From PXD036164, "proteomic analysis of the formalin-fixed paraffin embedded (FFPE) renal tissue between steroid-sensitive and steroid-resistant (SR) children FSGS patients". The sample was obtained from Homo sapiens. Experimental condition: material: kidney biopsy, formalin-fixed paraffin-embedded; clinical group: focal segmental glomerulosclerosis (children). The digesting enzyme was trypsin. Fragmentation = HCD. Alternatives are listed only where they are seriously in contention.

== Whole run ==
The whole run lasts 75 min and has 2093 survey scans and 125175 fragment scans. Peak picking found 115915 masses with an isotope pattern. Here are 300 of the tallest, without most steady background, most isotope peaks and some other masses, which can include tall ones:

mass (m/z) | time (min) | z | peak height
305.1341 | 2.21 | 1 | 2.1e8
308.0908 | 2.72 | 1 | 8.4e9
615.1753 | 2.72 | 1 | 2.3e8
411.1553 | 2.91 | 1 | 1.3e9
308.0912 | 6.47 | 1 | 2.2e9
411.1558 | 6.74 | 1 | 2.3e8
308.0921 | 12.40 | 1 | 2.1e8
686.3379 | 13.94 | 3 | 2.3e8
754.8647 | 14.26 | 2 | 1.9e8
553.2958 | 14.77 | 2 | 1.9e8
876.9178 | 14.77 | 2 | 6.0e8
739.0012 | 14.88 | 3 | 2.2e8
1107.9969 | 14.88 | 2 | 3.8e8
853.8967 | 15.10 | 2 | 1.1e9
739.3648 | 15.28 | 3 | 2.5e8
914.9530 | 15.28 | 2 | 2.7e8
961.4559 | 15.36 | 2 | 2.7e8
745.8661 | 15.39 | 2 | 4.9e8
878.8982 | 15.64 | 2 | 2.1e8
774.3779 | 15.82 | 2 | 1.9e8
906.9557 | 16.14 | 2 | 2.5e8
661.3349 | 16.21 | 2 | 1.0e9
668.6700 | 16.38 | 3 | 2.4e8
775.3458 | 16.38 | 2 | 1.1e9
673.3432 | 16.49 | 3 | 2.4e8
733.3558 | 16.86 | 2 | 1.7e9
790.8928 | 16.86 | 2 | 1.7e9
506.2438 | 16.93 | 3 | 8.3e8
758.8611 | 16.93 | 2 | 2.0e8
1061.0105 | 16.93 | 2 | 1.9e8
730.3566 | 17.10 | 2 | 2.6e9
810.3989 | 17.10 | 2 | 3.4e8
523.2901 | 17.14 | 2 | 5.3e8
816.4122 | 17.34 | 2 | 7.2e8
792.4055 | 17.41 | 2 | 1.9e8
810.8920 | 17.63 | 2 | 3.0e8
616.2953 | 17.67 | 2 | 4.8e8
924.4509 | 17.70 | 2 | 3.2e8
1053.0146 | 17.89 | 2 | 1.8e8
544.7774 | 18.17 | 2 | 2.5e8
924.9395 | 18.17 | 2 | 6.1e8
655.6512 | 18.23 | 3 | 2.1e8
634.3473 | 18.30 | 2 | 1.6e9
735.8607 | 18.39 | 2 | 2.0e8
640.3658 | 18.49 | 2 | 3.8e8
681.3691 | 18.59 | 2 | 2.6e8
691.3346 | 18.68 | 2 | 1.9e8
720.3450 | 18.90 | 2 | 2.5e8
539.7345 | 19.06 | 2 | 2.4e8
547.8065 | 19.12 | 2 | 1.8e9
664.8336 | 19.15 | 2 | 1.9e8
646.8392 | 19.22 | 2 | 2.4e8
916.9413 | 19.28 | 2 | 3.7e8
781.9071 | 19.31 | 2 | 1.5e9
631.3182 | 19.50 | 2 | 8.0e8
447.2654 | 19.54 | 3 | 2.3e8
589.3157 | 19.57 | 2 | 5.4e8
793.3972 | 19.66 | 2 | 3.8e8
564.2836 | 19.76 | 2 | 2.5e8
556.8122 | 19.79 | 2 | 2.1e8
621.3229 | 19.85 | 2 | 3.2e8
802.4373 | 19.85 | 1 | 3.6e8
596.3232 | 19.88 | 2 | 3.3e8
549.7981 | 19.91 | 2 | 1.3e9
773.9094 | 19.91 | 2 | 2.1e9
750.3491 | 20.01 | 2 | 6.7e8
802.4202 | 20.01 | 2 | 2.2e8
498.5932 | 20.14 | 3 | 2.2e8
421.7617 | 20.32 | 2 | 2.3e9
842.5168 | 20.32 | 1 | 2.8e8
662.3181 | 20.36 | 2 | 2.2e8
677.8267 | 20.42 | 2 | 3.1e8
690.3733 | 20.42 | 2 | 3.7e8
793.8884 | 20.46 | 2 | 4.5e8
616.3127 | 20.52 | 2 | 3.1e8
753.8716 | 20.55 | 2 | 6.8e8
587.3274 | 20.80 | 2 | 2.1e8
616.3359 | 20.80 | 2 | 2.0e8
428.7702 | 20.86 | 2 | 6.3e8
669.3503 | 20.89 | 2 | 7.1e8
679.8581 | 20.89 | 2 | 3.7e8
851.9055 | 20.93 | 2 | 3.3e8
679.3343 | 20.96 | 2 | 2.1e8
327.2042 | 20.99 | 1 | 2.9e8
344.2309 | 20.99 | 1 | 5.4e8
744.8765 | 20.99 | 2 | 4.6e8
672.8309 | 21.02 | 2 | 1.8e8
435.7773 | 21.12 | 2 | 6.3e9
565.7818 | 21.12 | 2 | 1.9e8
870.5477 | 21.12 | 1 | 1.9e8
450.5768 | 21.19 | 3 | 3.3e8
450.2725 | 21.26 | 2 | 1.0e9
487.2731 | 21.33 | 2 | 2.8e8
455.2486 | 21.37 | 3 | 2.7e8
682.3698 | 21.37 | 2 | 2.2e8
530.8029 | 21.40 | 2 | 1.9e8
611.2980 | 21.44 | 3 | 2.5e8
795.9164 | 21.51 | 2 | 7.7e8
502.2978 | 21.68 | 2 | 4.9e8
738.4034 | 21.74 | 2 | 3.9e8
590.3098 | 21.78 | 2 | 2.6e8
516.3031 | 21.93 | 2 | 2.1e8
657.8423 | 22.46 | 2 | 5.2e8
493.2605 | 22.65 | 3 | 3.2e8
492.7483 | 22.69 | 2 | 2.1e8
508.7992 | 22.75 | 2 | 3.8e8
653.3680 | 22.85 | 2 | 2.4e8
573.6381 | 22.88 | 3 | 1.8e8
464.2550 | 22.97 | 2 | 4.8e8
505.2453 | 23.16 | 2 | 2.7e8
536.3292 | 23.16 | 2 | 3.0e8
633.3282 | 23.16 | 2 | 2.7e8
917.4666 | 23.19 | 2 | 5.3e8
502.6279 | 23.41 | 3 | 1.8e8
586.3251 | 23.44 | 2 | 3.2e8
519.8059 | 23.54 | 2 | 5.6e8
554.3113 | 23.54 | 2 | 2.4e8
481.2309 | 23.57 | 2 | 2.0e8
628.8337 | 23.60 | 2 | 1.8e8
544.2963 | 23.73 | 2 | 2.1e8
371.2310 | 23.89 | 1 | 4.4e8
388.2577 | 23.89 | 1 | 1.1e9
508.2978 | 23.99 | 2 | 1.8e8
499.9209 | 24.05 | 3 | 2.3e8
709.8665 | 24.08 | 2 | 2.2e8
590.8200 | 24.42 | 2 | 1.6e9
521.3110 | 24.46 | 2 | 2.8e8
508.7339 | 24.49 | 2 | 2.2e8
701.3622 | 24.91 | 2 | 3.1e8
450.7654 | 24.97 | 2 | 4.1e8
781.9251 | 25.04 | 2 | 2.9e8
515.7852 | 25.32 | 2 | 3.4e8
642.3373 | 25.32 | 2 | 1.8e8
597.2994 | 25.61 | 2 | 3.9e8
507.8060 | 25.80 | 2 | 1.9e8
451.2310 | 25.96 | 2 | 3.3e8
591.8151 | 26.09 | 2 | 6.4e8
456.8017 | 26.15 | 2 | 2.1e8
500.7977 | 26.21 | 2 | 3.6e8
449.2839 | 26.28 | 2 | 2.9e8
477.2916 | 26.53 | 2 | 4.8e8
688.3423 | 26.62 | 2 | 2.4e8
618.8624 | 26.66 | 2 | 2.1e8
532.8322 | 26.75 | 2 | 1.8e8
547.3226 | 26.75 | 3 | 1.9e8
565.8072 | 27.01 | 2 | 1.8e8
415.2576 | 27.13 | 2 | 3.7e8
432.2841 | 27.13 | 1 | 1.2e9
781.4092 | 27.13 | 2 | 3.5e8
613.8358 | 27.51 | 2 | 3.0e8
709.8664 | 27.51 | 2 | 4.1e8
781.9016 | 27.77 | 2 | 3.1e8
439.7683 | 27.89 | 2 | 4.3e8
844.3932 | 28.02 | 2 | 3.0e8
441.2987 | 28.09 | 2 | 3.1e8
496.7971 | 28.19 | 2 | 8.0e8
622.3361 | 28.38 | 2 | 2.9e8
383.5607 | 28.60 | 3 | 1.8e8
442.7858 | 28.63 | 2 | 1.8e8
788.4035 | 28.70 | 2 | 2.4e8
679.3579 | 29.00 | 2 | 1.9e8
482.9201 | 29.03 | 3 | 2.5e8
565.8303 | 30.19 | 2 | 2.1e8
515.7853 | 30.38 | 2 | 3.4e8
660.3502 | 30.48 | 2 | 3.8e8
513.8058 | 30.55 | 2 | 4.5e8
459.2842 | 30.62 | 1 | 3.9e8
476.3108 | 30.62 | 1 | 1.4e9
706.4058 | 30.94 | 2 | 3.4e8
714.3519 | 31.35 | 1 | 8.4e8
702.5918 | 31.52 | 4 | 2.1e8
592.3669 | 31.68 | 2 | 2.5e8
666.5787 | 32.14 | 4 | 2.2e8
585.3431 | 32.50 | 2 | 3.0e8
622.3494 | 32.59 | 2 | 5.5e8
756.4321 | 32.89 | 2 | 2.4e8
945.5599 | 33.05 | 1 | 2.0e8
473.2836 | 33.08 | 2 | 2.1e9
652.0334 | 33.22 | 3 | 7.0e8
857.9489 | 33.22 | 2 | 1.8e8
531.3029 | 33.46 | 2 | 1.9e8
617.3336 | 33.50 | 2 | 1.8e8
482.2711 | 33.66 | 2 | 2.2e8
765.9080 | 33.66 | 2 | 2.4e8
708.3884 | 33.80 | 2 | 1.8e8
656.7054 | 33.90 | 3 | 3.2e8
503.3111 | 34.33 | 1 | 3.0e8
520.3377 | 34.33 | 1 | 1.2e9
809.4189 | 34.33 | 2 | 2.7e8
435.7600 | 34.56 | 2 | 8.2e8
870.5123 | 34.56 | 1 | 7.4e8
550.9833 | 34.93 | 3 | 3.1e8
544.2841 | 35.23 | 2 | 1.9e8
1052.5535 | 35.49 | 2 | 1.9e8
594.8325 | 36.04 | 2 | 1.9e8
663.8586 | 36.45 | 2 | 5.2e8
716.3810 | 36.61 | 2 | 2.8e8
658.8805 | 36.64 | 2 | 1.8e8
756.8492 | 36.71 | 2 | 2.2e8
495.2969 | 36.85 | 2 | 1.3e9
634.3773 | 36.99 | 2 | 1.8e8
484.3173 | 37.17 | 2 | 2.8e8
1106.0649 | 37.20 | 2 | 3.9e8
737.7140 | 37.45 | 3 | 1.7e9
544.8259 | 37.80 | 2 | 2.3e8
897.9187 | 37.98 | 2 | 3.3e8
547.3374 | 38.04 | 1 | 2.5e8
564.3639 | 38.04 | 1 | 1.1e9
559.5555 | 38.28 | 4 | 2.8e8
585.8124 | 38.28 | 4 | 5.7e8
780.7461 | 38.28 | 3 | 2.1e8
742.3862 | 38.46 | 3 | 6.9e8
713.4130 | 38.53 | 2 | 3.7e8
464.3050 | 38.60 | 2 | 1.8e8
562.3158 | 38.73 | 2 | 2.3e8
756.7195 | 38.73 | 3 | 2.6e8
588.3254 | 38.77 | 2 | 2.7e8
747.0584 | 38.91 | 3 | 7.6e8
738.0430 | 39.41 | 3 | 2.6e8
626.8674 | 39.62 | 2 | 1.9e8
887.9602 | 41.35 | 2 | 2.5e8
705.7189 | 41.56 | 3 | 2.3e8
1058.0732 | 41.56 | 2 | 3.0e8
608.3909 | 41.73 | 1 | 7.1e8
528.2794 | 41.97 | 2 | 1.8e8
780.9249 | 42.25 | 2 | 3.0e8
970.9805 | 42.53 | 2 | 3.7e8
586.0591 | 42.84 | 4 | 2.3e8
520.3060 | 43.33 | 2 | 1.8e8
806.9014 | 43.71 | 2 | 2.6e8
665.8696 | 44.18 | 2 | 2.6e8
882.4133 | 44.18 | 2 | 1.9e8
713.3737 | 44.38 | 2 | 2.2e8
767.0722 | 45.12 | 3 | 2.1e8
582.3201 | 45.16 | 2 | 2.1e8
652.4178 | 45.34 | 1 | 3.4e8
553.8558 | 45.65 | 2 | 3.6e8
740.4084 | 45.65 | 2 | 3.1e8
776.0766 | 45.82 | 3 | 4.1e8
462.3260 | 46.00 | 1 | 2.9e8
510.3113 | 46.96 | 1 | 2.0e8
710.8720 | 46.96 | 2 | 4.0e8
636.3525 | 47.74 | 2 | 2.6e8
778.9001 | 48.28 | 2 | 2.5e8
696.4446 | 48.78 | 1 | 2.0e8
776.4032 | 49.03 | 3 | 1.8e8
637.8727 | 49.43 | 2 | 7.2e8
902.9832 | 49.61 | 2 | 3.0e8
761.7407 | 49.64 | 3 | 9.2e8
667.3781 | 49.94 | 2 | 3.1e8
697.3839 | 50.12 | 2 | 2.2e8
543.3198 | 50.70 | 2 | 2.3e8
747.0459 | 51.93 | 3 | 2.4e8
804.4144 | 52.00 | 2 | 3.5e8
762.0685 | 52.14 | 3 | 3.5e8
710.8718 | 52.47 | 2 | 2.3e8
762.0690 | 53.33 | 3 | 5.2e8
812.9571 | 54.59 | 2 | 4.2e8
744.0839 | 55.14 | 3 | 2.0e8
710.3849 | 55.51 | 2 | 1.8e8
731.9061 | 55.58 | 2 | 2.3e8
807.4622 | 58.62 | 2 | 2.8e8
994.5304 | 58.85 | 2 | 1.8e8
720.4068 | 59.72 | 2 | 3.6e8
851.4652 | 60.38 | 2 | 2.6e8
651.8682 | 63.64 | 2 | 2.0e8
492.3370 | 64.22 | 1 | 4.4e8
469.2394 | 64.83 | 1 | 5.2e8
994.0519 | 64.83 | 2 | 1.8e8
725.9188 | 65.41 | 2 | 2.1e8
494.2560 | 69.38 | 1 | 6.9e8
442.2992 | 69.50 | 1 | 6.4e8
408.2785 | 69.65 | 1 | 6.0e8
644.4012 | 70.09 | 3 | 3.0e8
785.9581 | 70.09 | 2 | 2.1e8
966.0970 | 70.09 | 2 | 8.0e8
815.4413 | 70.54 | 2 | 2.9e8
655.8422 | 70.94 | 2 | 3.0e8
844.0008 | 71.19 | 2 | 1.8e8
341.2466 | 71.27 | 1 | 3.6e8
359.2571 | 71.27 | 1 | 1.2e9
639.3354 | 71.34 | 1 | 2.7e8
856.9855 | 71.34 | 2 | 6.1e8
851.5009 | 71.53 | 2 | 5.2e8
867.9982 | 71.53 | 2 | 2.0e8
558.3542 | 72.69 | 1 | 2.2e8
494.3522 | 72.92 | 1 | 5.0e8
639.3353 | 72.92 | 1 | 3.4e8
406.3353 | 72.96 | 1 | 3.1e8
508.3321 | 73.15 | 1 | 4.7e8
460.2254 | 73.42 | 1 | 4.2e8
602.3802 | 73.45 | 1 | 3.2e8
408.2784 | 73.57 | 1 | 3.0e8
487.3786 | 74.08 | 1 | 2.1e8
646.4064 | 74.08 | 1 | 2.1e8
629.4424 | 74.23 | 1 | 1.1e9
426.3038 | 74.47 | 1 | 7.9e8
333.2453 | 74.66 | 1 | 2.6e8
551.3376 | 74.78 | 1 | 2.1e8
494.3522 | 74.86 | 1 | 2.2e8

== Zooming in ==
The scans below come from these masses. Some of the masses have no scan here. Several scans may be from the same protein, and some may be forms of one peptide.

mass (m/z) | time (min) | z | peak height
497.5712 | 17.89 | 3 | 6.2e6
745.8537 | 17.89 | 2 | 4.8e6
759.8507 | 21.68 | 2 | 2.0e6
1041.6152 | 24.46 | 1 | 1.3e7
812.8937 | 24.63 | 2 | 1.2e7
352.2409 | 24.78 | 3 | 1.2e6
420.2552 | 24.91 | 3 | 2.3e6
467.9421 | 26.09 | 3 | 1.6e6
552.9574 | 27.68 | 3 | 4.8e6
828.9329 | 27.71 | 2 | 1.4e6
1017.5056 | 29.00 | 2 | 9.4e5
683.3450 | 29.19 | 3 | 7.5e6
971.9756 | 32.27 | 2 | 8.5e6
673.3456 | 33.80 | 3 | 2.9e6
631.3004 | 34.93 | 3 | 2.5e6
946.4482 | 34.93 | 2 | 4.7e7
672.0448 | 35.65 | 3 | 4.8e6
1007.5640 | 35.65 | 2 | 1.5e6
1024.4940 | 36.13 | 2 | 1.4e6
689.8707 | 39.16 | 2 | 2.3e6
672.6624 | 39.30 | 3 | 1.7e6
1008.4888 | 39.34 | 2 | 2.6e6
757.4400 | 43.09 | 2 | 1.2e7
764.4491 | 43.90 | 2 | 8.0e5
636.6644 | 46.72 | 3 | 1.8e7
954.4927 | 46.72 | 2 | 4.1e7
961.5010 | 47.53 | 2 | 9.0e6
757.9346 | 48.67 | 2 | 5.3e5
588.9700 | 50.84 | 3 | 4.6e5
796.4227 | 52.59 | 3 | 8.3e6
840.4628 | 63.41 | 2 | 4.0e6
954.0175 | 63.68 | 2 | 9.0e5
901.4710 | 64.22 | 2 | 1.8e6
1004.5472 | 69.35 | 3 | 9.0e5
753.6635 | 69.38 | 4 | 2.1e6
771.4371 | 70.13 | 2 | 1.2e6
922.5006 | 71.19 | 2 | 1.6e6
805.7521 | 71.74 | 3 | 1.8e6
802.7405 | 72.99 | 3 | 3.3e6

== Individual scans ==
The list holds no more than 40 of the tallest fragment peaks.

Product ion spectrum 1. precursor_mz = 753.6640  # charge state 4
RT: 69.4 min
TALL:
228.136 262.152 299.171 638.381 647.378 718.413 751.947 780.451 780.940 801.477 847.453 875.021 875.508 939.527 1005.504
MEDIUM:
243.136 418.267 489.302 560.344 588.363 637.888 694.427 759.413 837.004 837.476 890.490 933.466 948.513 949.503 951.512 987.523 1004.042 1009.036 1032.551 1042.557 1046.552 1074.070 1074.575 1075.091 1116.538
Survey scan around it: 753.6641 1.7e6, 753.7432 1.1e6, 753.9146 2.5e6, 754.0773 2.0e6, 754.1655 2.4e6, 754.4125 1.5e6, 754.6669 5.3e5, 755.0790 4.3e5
First choice: NLAVSQVVHK[+28.0313]AVLDVFEEGTEASAATAVK
ID confidence: leaning, 80%
Also possible: none
Peaks accounted for: 801.477 b15++, 718.413 y8, 751.947 b14++, 939.527 b17++, 647.378 y7, 847.453 y9, 875.021 b16++, 228.136 b2, 299.171 b3, 1005.504 y11, 560.344 y6, 1004.042 b18++, 1074.575 b20-NH3++, 948.513 b9, 418.267 y4, 987.523 y11-H2O, 1032.551 b19++, 489.302 y5, 637.888 b12++, 694.427 b13++, 1074.070 b20-H2O++, 1116.538 y12-H2O

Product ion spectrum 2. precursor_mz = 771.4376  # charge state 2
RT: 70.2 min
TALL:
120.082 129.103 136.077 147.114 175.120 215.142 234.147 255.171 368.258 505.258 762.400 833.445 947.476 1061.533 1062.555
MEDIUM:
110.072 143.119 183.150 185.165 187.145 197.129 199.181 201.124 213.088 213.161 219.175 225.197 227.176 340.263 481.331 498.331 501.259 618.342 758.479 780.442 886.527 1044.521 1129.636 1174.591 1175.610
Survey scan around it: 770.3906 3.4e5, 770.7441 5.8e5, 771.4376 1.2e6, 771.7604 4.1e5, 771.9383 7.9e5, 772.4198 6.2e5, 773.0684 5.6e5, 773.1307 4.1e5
First choice: [+27.9949]-LLLINNAGSLGDVSK
ID confidence: fairly confident, 85%
Also possible: none
Peaks accounted for: 368.258 b3, 255.171 b2, 1061.533 y11, 762.400 y8, 833.445 y9, 147.114 y1, 505.258 y5, 947.476 y10, 129.103 y1-H2O, 234.147 y2, 227.176 a2, 201.124 int SL, 618.342 y6, 340.263 a3, 1174.591 y12, 481.331 b4

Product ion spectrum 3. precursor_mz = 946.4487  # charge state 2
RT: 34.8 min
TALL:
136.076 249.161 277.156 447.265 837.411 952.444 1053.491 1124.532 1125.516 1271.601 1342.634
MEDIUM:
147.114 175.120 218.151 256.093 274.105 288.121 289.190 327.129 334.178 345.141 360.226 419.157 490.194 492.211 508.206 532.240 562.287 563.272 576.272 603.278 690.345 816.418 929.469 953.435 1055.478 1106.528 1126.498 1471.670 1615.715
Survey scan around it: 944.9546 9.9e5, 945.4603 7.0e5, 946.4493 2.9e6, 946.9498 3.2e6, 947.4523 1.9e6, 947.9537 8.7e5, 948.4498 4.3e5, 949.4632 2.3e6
First choice: LYGSEAFATDFQDSAAAK
ID confidence: confident, 99%
Also possible: none
Peaks accounted for: 1124.532 y11, 1053.491 y10, 1271.601 y12, 249.161 a2, 136.076 immonium Y, 1342.634 y13, 837.411 y8, 952.444 y9, 277.156 b2, 562.287 y6, 345.141 int GSEA, 334.178 b3, 690.345 y7, 289.190 y3, 1471.670 y14, 1055.478 b10, 274.105 int GSE, 218.151 y2, 288.121 int SEA, 256.093 int GSE-H2O, 360.226 y4, 603.278 b6-H2O, 532.240 b5-H2O, 147.114 y1, 1106.528 y11-H2O, 492.211 int TDFQ

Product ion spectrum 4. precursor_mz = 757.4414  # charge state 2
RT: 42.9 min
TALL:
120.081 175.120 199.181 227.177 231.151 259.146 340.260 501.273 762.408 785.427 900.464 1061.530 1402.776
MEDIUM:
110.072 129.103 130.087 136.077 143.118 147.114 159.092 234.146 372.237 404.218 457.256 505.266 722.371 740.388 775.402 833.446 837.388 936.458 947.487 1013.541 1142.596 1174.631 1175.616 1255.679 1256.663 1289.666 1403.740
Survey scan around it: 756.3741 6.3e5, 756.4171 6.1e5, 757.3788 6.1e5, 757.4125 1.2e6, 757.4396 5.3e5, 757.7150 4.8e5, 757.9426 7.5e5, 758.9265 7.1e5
Relative to scan 2, the neutral mass is about 27.99 Da lighter. Shared peaks include scan 2's y1, y2, y5, y8, y9, y10 and y11. Shifted by that mass: scan 2's b2 to 227.177, b3 to 340.260.
First choice: LLLINNAGSLGDVSK
ID confidence: confident, 99%
Also possible: none
Peaks accounted for: 227.177 b2, 199.181 a2, 1061.530 y11, 762.408 y8, 340.260 b3, 129.103 y1-H2O, 147.114 y1, 1174.631 y12, 833.446 y9, 130.087 y1-NH3, 505.266 y5, 947.487 y10, 234.146 y2

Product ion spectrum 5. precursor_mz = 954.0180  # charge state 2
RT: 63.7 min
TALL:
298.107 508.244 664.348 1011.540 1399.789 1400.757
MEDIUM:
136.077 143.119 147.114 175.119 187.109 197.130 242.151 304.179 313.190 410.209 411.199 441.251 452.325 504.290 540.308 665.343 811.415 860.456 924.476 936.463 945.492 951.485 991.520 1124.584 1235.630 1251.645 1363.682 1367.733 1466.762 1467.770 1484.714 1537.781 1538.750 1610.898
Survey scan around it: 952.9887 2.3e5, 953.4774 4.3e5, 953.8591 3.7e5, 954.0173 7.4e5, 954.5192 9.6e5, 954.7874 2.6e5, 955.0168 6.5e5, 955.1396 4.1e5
First choice: GALQAVDQLSLFRPLC[+47.9847]K
ID confidence: fairly confident, 85%
Also possible: none
Peaks accounted for: 508.244 y4, 1399.789 b13, 298.107 y2, 664.348 y5, 1011.540 y8, 242.151 b3, 441.251 b5, 811.415 y6, 147.114 y1, 1235.630 y10-NH3, 1537.781 y13, 1467.770 y12 M+1, 945.492 precursor-NH3++, 540.308 b6, 1466.762 y12, 313.190 int ALQ, 304.179 int FR

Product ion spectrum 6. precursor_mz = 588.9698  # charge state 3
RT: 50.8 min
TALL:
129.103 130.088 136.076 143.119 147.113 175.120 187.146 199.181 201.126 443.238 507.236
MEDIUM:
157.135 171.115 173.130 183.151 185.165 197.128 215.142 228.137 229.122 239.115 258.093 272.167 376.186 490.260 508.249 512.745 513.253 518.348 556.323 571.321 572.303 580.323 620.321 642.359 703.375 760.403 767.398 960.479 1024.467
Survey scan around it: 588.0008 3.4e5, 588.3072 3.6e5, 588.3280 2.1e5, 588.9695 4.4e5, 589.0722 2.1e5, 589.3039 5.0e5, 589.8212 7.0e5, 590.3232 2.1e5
First choice: AAVETLGVPC[+57.0215]FLGGM[+15.9949]AR
ID confidence: fairly confident, 90%
Also possible: none
Peaks accounted for: 507.236 y5, 175.120 y1, 443.238 y5-CH4SO, 620.321 y6, 767.398 y7, 512.745 y9++, 556.323 y6-CH4SO, 642.359 b7, 1024.467 y9, 960.479 y9-CH4SO

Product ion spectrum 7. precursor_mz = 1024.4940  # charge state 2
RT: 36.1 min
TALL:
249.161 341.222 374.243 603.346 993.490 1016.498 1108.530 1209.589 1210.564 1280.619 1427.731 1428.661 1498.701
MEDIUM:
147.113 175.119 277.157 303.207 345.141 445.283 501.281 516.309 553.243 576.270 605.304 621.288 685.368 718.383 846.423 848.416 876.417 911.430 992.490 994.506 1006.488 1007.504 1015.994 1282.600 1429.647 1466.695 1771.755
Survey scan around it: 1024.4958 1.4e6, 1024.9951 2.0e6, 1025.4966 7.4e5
Against scan 3, this peptide measures about 156.09 Da heavier. Shared peaks include that scan's b2 and y1. Moved by the same mass: scan 3's y2 to 374.243 (y3 here), y3 to 445.283 (y4 here), y4 to 516.309 (y5 here), y6 to 718.383 (y7 here), y7 to 846.423 (y8 here).
First choice: LYGSEAFATDFQDSAAAK[+27.9949]K
ID confidence: fairly confident, 90%
Also possible: none
Peaks accounted for: 1280.619 y12, 1209.589 y11, 1108.530 y10, 993.490 y9, 249.161 a2, 603.346 y6, 1498.701 y14, 374.243 y3, 303.207 y2, 718.383 y7, 445.283 y4, 277.157 b2, 846.423 y8, 345.141 int GSEA, 147.113 y1, 516.309 y5, 621.288 b6

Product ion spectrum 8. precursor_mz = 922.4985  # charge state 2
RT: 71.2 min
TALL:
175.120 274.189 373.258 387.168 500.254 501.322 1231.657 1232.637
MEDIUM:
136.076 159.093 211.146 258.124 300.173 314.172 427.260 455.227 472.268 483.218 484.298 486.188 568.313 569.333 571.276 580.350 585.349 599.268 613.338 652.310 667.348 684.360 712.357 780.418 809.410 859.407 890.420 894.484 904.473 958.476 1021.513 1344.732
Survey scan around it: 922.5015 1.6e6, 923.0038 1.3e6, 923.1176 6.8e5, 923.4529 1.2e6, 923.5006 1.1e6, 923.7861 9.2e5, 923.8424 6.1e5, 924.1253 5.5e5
First choice: WAELLPLLQQC[+47.9847]QVVR
ID confidence: fairly confident, 90%
Also possible: none
Peaks accounted for: 373.258 y3, 175.120 y1, 1231.657 y10, 274.189 y2, 387.168 b3, 501.322 y4, 500.254 b4, 314.172 int AEL, 258.124 b2, 159.093 immonium W, 613.338 b5, 427.260 int AELL, 1021.513 y8, 652.310 y5, 211.146 int LP, 580.350 int PLLQQ, 1344.732 y11

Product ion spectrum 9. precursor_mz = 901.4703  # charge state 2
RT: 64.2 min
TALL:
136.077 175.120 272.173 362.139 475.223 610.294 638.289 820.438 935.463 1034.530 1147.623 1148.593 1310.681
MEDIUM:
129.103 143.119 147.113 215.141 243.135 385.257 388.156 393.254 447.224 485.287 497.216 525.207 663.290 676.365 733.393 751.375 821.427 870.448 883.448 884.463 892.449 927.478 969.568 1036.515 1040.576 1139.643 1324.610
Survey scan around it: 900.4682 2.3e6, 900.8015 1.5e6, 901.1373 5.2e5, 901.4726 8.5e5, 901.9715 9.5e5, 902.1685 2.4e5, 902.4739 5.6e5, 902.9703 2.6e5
First choice: [+27.9949]-DMLFQVLALEEPNVR
ID confidence: doubtful, 35%
Also possible: none
Peaks accounted for: 175.120 y1, 1040.576 y9, 892.449 precursor-H2O++, 388.156 b3, 1139.643 y10, 663.290 b5, 485.287 y4

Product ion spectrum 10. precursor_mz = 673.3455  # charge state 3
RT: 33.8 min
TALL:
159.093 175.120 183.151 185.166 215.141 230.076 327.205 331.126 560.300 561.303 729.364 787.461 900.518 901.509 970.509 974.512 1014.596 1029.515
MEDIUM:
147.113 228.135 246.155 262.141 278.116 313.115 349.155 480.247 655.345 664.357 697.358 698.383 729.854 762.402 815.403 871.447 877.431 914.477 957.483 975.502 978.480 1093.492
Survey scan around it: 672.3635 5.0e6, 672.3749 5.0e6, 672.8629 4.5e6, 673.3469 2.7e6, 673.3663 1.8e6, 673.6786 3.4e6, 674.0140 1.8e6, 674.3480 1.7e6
First choice: VLNYAPGPLDTDM[+15.9949]QQLAR
ID confidence: fairly confident, 90%
Also possible: none
Peaks accounted for: 175.120 y1, 561.303 b5, 185.166 a2, 729.364 y13++, 327.205 b3, 349.155 int NYA, 697.358 b7-H2O, 877.431 y7, 1093.492 y9, 762.402 y6, 246.155 y2, 480.247 int PGPLD, 978.480 y8, 914.477 y8-CH4SO

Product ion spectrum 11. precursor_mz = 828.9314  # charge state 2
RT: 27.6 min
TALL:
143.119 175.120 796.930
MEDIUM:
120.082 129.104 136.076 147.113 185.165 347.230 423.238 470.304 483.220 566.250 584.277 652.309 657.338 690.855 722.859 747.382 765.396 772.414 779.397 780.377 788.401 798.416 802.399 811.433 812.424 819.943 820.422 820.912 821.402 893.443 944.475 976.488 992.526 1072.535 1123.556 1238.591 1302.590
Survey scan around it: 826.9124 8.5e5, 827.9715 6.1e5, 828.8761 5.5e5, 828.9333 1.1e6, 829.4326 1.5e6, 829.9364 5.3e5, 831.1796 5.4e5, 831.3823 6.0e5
First choice: VIK[+14.0157]DFM[+15.9949]IQGGDFTR
ID confidence: fairly confident, 90%
Also possible: none
Peaks accounted for: 796.930 precursor-CH4SO++, 175.120 y1, 690.855 y12-CH4SO++, 820.422 precursor-NH3++, 423.238 y3, 722.859 y12++, 1238.591 y11-CH4SO, 185.165 a2, 780.377 y7, 120.082 immonium F, 976.488 y9-CH4SO, 470.304 b4, 652.309 y6, 1123.556 y10-CH4SO, 1302.590 y11, 779.397 y13++, 893.443 y8, 747.382 b6-NH3

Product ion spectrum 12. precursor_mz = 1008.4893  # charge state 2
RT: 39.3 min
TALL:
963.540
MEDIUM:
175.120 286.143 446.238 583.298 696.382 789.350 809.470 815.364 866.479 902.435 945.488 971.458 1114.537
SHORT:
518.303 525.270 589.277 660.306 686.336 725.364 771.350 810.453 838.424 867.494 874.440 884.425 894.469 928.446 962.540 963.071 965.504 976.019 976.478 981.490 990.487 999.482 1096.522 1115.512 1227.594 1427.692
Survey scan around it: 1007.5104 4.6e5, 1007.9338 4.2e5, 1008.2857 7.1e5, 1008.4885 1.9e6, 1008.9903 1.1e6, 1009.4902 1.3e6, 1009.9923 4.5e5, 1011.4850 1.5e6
First choice: LGDVGM[+15.9949]AELC[+47.9847]PGLLHPSSR
ID confidence: fairly confident, 90%
Also possible: none
Peaks accounted for: 963.540 y9, 446.238 y4, 696.382 y6, 583.298 y5, 902.435 b9, 1114.537 y10, 789.350 b8, 809.470 y7, 175.120 y1, 286.143 b3, 884.425 b9-H2O, 1096.522 y10-H2O, 660.306 b7, 525.270 b6-CH4SO, 999.482 precursor-H2O++, 874.440 a9, 1427.692 y13

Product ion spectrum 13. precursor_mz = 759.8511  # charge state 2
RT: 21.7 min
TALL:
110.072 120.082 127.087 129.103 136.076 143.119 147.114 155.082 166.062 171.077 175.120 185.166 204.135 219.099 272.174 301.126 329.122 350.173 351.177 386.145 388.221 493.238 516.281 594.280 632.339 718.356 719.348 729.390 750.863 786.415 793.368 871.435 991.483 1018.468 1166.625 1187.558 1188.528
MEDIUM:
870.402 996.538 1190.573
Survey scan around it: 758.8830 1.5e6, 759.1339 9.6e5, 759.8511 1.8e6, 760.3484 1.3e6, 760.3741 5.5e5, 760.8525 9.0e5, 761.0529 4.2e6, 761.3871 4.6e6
First choice: [+27.9949]-HYGP[+15.9949]GWVSMANAGK
ID confidence: doubtful, 20%
Also possible: [+27.9949]-HYGPGWVSM[+15.9949]ANAGK [doubtful, 15%]
Peaks accounted for, assuming the first: 166.062 b1, 129.103 y1-H2O, 110.072 immonium H, 136.076 immonium Y, 147.114 y1, 386.145 b3, 329.122 b2, 301.126 a2, 204.135 y2, 1190.573 y12

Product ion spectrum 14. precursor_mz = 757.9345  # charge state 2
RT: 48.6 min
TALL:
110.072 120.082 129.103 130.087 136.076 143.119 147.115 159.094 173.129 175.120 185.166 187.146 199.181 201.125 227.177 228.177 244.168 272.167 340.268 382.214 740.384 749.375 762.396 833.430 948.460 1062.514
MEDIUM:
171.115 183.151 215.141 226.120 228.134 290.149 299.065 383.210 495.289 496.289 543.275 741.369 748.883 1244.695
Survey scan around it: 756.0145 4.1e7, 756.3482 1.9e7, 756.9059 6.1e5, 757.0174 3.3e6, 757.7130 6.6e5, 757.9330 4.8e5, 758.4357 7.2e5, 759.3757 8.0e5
Relative to scan 4, the neutral mass is about 0.99 Da heavier. The peaks in common include scan 4's b2, y1, y8 and y9. Shifted by that mass: that scan's y10 to 948.460, y11 to 1062.514.
First choice: LLLINN[+0.9840]AGSLGDVSK
ID confidence: fairly confident, 85%
Also possible: none
Peaks accounted for: 227.177 b2, 199.181 a2, 129.103 y1-H2O, 147.115 y1, 1062.514 y11, 948.460 y10, 833.430 y9, 130.087 y1-NH3, 762.396 y8

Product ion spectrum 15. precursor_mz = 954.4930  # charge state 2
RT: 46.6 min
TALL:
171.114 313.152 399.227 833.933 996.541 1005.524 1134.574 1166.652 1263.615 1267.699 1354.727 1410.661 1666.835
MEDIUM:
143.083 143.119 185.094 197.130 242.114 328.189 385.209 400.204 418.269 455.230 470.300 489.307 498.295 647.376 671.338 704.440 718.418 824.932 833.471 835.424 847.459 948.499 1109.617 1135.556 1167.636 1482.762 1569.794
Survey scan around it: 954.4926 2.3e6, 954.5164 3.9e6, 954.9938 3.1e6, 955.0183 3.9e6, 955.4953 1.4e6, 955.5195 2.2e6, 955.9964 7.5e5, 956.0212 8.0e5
First choice: AVLDVFEEGTEASAATAVK
ID confidence: confident, 99%
Also possible: none
Peaks accounted for: 399.227 b4, 1005.524 y11, 171.114 b2, 1263.615 y13, 1134.574 y12, 143.119 a2, 647.376 y7, 718.418 y8, 328.189 int VLD, 498.295 b5, 418.269 y4, 847.459 y9, 489.307 y5, 470.300 a5, 948.499 y10, 143.083 int AA

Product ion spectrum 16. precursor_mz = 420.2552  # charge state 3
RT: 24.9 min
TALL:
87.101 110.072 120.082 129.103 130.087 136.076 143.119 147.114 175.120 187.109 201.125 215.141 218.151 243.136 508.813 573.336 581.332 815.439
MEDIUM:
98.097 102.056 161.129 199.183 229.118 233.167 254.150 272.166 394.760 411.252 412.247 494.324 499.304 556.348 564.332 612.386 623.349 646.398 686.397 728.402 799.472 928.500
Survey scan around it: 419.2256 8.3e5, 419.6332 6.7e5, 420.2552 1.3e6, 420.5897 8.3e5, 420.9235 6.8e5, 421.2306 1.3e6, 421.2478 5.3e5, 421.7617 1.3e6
First choice: IEVEK[+14.0157]PFAIAK
ID confidence: leaning, 80%
Also possible: IEVE[+14.0157]KPFAIAK [doubtful, 5%]
Peaks accounted for, assuming the first: 120.082 immonium F, 147.114 y1, 129.103 y1-H2O, 215.141 a2, 218.151 y2, 130.087 y1-NH3, 201.125 y2-NH3, 508.813 y9++, 573.336 y10++, 243.136 b2, 646.398 y6, 102.056 immonium E, 564.332 y10-H2O++, 229.118 int EV, 394.760 y7++

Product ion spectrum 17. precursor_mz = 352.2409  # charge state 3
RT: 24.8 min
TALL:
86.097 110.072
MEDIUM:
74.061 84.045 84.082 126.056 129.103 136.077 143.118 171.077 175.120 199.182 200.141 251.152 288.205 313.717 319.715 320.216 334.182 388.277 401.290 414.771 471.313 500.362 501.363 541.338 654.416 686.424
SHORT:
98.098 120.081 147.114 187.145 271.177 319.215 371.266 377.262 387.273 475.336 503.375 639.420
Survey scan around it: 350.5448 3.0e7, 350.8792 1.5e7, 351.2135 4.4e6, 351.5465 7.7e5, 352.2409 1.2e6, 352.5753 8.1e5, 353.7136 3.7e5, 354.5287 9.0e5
First choice: LIK[+14.0157]DGLIIR
ID confidence: leaning, 80%
Also possible: LLQSLLVLR [doubtful, 5%]
Peaks accounted for, assuming the first: 86.097 immonium L/I, 288.205 y2, 175.120 y1, 471.313 y8++, 414.771 y7++, 401.290 y3, 541.338 b5, 686.424 y6, 199.182 a2, 654.416 b6, 271.177 y2-NH3

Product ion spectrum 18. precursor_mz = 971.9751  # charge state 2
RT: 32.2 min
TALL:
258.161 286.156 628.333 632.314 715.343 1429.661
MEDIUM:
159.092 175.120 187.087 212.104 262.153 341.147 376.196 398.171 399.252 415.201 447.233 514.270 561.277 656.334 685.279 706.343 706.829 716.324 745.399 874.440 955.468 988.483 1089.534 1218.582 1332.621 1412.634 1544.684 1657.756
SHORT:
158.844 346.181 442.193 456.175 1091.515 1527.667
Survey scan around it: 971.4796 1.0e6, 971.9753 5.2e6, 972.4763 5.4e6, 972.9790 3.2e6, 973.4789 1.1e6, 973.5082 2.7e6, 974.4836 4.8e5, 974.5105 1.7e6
First choice: VWLDPNETNEIANANSR
ID confidence: confident, 99%
Also possible: none
Peaks accounted for: 1429.661 y13, 286.156 b2, 632.314 y6, 258.161 a2, 715.343 y13++, 1544.684 y14, 1089.534 y10, 745.399 y7, 988.483 y9, 561.277 y5, 415.201 int WLD, 1218.582 y11, 514.270 b4, 447.233 y4, 341.147 int PNE, 1412.634 y13-NH3, 874.440 y8, 706.829 y13-NH3++, 1332.621 y12, 212.104 int PN, 376.196 y3, 159.092 immonium W, 175.120 y1, 706.343 y13-H2O++, 955.468 b8, 262.153 y2, 685.279 int PNETNE, 1527.667 y14-NH3, 442.193 int PNET, 456.175 int DPNE

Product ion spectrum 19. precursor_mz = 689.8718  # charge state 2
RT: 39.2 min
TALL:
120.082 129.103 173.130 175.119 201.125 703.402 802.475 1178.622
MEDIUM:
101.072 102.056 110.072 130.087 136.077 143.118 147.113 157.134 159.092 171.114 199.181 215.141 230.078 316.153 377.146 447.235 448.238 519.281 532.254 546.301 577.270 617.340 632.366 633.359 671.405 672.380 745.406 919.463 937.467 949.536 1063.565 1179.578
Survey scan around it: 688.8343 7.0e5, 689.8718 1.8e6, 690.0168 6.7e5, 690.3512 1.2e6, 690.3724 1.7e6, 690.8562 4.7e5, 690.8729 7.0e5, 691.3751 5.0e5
First choice: TVDNFVALATGE[+14.0157]K
ID confidence: fairly confident, 85%
Also possible: none
Peaks accounted for: 173.130 a2, 120.082 immonium F, 703.402 y7, 802.475 y8, 1178.622 y11, 201.125 b2, 129.103 y1-H2O, 143.118 int VA-CO, 632.366 y6, 448.238 y4, 519.281 y5, 147.113 y1, 130.087 y1-NH3, 949.536 y9, 171.114 int VA, 577.270 b5, 377.146 int DNF, 316.153 b3, 230.078 int DN, 1063.565 y10

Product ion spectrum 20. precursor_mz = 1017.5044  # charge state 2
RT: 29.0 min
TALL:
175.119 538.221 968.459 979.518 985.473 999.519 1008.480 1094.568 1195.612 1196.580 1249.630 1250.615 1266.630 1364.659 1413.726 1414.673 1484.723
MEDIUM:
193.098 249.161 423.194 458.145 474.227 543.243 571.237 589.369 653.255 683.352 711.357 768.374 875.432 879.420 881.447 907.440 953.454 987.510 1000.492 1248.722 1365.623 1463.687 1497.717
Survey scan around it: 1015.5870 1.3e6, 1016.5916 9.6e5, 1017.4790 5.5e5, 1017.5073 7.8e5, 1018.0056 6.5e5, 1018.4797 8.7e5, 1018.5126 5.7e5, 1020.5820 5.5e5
First choice: LYGSEAFATDFQDSAAAK[+14.0157]K
ID confidence: doubtful, 35%
Also possible: none
Peaks accounted for: 1249.630 y12-NH3, 1266.630 y12, 1195.612 y11, 1413.726 y13, 1008.480 precursor-H2O++, 979.518 y9, 1094.568 y10, 1484.723 y14, 589.369 y6, 879.420 y17++, 249.161 a2

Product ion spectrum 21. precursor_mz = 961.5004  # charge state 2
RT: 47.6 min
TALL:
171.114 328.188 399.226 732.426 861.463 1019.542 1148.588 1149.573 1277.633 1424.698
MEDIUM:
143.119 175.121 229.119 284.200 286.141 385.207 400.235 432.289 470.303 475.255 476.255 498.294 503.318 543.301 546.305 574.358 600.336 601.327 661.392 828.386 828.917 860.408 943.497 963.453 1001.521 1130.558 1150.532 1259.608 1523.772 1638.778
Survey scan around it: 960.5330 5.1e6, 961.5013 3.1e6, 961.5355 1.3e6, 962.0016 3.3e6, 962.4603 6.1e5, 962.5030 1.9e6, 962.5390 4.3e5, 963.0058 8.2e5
First choice: no peptide assigned

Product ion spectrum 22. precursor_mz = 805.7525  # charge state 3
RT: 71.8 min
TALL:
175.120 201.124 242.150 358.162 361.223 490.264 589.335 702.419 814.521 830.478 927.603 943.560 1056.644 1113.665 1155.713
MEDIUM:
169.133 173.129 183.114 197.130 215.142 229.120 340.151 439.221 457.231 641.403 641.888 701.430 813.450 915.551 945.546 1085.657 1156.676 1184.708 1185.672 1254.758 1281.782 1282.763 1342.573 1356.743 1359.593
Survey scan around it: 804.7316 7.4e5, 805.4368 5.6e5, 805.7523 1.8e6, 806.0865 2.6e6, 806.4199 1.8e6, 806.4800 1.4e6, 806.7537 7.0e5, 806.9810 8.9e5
First choice: ELDLSNNC[+57.0215]LGDAGILQLVESVR
ID confidence: confident, 99%
Also possible: none
Peaks accounted for: 943.560 y8, 830.478 y7, 702.419 y6, 589.335 y5, 1056.644 y9, 490.264 y4, 358.162 b3, 1113.665 y10, 201.124 int LS, 242.150 int LQ, 175.120 y1, 361.223 y3, 340.151 b3-H2O, 173.129 int LS-CO, 813.450 y7-NH3, 1359.593 b13, 1184.708 y11, 215.142 a2, 1342.573 b13-NH3, 1356.743 y13, 183.114 int LS-H2O
Likely co-fragmented peptide: EVEVVEIIQATIIR, 2+, precursor 806.48. Ions: 229.120 b2, 457.231 b4, 701.430 y6, 814.521 y7, 927.603 y8, 1155.713 y10

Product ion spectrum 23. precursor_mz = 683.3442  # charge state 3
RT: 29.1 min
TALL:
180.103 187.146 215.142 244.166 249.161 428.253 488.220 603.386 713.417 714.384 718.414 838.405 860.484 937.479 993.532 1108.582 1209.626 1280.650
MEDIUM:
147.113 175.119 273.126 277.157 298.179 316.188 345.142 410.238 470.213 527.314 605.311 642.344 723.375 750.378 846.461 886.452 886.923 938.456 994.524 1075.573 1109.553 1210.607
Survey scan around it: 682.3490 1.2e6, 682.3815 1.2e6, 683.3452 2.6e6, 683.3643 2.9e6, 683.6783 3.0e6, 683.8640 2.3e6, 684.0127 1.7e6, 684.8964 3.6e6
Relative to scan 3, this peptide measures about 156.13 Da heavier. The peaks in common include that scan's b2 and y1. Shifted by that mass: that scan's y6 to 718.414 (y7 here), y7 to 846.461 (y8 here), y8 to 993.532 (y9 here), y9 to 1108.582 (y10 here), y10 to 1209.626 (y11 here).
First choice: LYGSEAFATDFQDSAAAK[+28.0313]K
ID confidence: leaning, 80%
Also possible: none
Peaks accounted for: 249.161 a2, 1209.626 y11, 603.386 y6, 1280.650 y12, 718.414 y7, 993.532 y9, 1108.582 y10, 846.461 y8, 277.157 b2, 605.311 y11++, 147.113 y1, 345.142 int GSEA

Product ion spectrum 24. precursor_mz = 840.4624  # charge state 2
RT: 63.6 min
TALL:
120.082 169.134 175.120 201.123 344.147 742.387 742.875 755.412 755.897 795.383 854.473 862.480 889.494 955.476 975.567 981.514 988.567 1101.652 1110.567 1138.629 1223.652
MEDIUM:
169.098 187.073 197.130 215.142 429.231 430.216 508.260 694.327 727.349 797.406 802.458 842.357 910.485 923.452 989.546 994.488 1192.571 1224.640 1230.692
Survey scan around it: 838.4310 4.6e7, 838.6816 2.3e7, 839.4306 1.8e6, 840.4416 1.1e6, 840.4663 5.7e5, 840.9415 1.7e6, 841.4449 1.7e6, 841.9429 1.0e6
First choice: EIGELYLPK[+27.9949]FSISR
ID confidence: tentative, 40%
Also possible: none
Peaks accounted for: 862.480 y7, 120.082 immonium F, 175.120 y1, 1138.629 y9, 975.567 y8, 215.142 a2

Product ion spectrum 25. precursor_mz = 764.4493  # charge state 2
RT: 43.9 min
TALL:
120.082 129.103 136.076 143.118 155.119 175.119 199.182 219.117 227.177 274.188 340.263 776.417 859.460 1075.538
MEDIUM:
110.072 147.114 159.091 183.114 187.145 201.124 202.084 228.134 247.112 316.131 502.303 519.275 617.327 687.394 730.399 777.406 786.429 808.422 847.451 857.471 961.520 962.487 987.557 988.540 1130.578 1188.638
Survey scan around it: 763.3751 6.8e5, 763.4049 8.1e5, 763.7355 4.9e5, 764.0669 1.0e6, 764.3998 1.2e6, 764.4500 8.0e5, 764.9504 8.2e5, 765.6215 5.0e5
First choice: no reliable match

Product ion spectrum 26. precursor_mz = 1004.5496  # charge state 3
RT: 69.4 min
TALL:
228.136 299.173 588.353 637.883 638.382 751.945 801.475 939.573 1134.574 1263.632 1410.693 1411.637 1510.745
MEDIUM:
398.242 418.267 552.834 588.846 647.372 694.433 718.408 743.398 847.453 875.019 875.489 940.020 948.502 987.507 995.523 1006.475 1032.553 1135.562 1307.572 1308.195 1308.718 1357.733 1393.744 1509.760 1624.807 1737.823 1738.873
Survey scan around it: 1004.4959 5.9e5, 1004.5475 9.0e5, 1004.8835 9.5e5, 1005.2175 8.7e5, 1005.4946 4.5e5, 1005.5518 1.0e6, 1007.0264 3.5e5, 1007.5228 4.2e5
Relative to scan 15, this peptide measures about 1103.66 Da heavier. Recurring here: that scan's y4, y7, y8, y9, y10, y12 and y13.
First choice: NLAVSQVVHK[+28.0313]AVLDVFEEGTEASAATAVK
ID confidence: fairly confident, 85%
Also possible: none
Peaks accounted for: 751.945 b14++, 228.136 b2, 299.173 b3, 1410.693 y14, 801.475 b15++, 1134.574 y12, 1263.632 y13, 638.382 b12++ M+1, 588.353 b11++, 637.883 b12++, 948.502 y10, 718.408 y8, 875.019 b16++, 694.433 b13++, 847.453 y9, 1624.807 y16, 1509.760 y15, 1032.553 b19++, 995.523 b18-NH3++, 1737.823 y17, 987.507 y11-H2O, 552.834 b10++, 647.372 y7, 398.242 b4, 418.267 y4

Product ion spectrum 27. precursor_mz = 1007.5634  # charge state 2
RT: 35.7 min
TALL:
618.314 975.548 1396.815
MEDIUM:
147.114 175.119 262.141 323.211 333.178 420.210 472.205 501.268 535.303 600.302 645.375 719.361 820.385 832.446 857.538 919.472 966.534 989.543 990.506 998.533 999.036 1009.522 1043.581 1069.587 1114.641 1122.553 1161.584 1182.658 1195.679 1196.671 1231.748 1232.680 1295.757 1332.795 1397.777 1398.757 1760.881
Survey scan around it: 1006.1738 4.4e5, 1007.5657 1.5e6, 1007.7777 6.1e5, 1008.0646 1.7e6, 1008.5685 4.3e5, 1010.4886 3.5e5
First choice: RPLM[+15.9949]VLGSQALLTPTSADK
ID confidence: confident, 99%
Also possible: none
Peaks accounted for: 618.314 y6, 1396.815 b13, 719.361 y7, 999.036 precursor-NH3++, 1295.757 b12, 472.205 int PTSAD, 1182.658 b11, 420.210 y4, 1069.587 b10, 535.303 b10++, 147.114 y1, 333.178 y3, 262.141 y2, 600.302 y6-H2O, 832.446 y8

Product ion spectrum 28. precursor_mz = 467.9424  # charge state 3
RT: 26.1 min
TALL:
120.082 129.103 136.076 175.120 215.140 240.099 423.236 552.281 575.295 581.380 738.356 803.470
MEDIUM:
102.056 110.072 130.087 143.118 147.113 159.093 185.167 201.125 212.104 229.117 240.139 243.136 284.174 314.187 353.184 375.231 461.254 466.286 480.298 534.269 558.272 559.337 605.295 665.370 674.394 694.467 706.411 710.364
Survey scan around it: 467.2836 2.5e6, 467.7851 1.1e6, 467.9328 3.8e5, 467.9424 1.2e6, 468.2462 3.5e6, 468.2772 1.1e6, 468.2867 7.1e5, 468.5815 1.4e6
First choice: IEVEKPFAIAK[+28.0313]E
ID confidence: fairly confident, 85%
Also possible: none
Peaks accounted for: 803.470 y7, 120.082 immonium F, 215.140 a2, 243.136 b2, 102.056 immonium E, 466.286 y8++, 706.411 y6, 559.337 y5, 375.231 y3

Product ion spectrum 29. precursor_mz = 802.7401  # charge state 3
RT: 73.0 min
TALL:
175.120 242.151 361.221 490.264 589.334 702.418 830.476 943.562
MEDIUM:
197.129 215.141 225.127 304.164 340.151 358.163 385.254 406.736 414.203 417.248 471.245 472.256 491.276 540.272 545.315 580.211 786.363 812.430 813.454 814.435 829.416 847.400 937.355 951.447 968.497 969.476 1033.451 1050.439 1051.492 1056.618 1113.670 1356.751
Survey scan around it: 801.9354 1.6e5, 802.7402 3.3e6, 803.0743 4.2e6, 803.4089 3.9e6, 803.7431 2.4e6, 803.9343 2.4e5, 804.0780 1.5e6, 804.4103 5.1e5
Compared with scan 22, the neutral mass is about 9.04 Da lighter. Shared peaks include that scan's y3, y4, y5, y6, y7, y8, y10 and y13.
First choice: ELDLSNNC[+47.9847]LGDAGILQLVESVR
ID confidence: fairly confident, 90%
Also possible: none
Peaks accounted for: 830.476 y7, 943.562 y8, 702.418 y6, 589.334 y5, 490.264 y4, 175.120 y1, 242.151 int LQ, 361.221 y3, 813.454 y7-NH3, 1113.670 y10, 340.151 b3-H2O, 358.163 b3, 937.355 b8, 1050.439 b9, 225.127 b2-H2O, 1356.751 y13, 472.256 y4-H2O, 215.141 a2, 406.736 y7-H2O++, 471.245 b4, 540.272 b5-H2O, 786.363 b7

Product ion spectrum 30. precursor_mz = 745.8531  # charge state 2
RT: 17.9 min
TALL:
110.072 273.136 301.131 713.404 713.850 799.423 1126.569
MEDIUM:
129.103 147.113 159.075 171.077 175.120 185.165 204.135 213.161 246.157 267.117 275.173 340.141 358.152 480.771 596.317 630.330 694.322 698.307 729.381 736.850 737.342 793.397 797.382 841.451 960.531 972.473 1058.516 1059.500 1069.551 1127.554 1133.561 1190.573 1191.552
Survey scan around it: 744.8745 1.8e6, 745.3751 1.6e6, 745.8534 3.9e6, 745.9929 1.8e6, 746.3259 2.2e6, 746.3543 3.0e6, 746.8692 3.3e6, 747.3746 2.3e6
First choice: HYGPGWVSM[+15.9949]ANAGK
ID confidence: confident, 99%
Also possible: none
Peaks accounted for: 301.131 b2, 110.072 immonium H, 273.136 a2, 713.850 precursor-CH4SO++, 1126.569 y12-CH4SO, 1190.573 y12, 129.103 y1-H2O, 340.141 b3-H2O, 204.135 y2, 694.322 y7, 736.850 precursor-H2O++, 358.152 b3, 147.113 y1, 275.173 y3, 797.382 b7, 1069.551 y11-CH4SO, 737.342 precursor-NH3++, 793.397 y8, 1133.561 y11, 698.307 b6

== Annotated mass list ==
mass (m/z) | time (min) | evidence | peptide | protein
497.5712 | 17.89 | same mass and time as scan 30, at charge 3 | HYGPGWVSM[+15.9949]ANAGK | PPIB
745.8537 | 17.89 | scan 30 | HYGPGWVSM[+15.9949]ANAGK | PPIB
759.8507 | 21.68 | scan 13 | [+27.9949]-HYGP[+15.9949]GWVSMANAGK (only a guess) | PPIB, if the peptide is right
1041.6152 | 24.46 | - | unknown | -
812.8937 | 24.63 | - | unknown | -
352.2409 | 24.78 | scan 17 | LIK[+14.0157]DGLIIR (uncertain) | RPL19, if the peptide is right
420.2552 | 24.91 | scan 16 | IEVEK[+14.0157]PFAIAK (site uncertain) | PPIB
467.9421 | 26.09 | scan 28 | IEVEKPFAIAK[+28.0313]E | PPIB
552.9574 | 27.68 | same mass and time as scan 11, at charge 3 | VIK[+14.0157]DFM[+15.9949]IQGGDFTR | PPIB
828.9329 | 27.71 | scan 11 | VIK[+14.0157]DFM[+15.9949]IQGGDFTR | PPIB
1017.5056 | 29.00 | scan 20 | LYGSEAFATDFQDSAAAK[+14.0157]K (only a guess) | SERPINA3, if the peptide is right
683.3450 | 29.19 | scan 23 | LYGSEAFATDFQDSAAAK[+28.0313]K (uncertain) | SERPINA3, if the peptide is right
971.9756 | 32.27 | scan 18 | VWLDPNETNEIANANSR | RPL19
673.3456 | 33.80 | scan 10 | VLNYAPGPLDTDM[+15.9949]QQLAR | SPR
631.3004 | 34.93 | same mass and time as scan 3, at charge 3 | LYGSEAFATDFQDSAAAK | SERPINA3
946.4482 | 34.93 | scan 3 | LYGSEAFATDFQDSAAAK | SERPINA3
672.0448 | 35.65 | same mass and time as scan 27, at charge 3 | RPLM[+15.9949]VLGSQALLTPTSADK | ILVBL
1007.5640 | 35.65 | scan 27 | RPLM[+15.9949]VLGSQALLTPTSADK | ILVBL
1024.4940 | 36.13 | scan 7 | LYGSEAFATDFQDSAAAK[+27.9949]K | SERPINA3
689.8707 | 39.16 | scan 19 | TVDNFVALATGE[+14.0157]K | PPIB
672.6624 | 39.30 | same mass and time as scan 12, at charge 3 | LGDVGM[+15.9949]AELC[+47.9847]PGLLHPSSR | RNH1
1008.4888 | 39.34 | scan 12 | LGDVGM[+15.9949]AELC[+47.9847]PGLLHPSSR | RNH1
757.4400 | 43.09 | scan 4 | LLLINNAGSLGDVSK | SPR
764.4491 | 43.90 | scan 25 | unknown | -
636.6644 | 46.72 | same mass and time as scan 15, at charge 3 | AVLDVFEEGTEASAATAVK | SERPINA3
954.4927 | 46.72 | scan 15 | AVLDVFEEGTEASAATAVK | SERPINA3
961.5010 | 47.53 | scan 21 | unknown | -
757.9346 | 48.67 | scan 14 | LLLINN[+0.9840]AGSLGDVSK | SPR
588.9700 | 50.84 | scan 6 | AAVETLGVPC[+57.0215]FLGGM[+15.9949]AR | ILVBL
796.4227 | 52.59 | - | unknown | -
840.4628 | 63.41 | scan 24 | EIGELYLPK[+27.9949]FSISR (only a guess) | SERPINA3, if the peptide is right
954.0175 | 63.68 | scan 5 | GALQAVDQLSLFRPLC[+47.9847]K | ILVBL
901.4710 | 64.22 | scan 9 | [+27.9949]-DMLFQVLALEEPNVR (only a guess) | SPR, if the peptide is right
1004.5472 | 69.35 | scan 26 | NLAVSQVVHK[+28.0313]AVLDVFEEGTEASAATAVK | SERPINA3
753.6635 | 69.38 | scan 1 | NLAVSQVVHK[+28.0313]AVLDVFEEGTEASAATAVK (uncertain) | SERPINA3, if the peptide is right
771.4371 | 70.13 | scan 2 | [+27.9949]-LLLINNAGSLGDVSK | SPR
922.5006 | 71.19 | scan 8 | WAELLPLLQQC[+47.9847]QVVR | RNH1
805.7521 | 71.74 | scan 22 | ELDLSNNC[+57.0215]LGDAGILQLVESVR | RNH1
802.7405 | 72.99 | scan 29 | ELDLSNNC[+47.9847]LGDAGILQLVESVR | RNH1

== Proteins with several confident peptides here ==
- Scans 2, 4, 10 and 14: 2 peptides of Sepiapterin reductase (SPR, P35270). These scans cover residues 95-109 and 193-210 of its 261 residues. Scan 9 may belong here too.
- Scans 3, 7, 15 and 26: 4 peptides of Alpha-1-antichymotrypsin (SERPINA3, P01011). These scans cover residues 160-178 and 351-379 of its 423 residues. Scans 1, 20, 23 and 24 may belong here too.
- Scans 5, 6 and 27: 3 peptides of 2-hydroxyacyl-CoA lyase 2 (ILVBL, A1L0T0). These scans cover residues 158-174, 285-303 and 306-322 of its 632 residues.
- Scans 8, 12, 22 and 29: 3 peptides of Ribonuclease inhibitor (RNH1, P13489). These scans cover residues 20-34, 239-257 and 402-423 of its 461 residues.
- Scans 11, 16, 19, 28 and 30: 5 peptides of Peptidyl-prolyl cis-trans isomerase B (PPIB, P23284). These scans cover residues 72-84, 96-109, 132-145 and 205-216 of its 216 residues. Scan 13 may belong here too.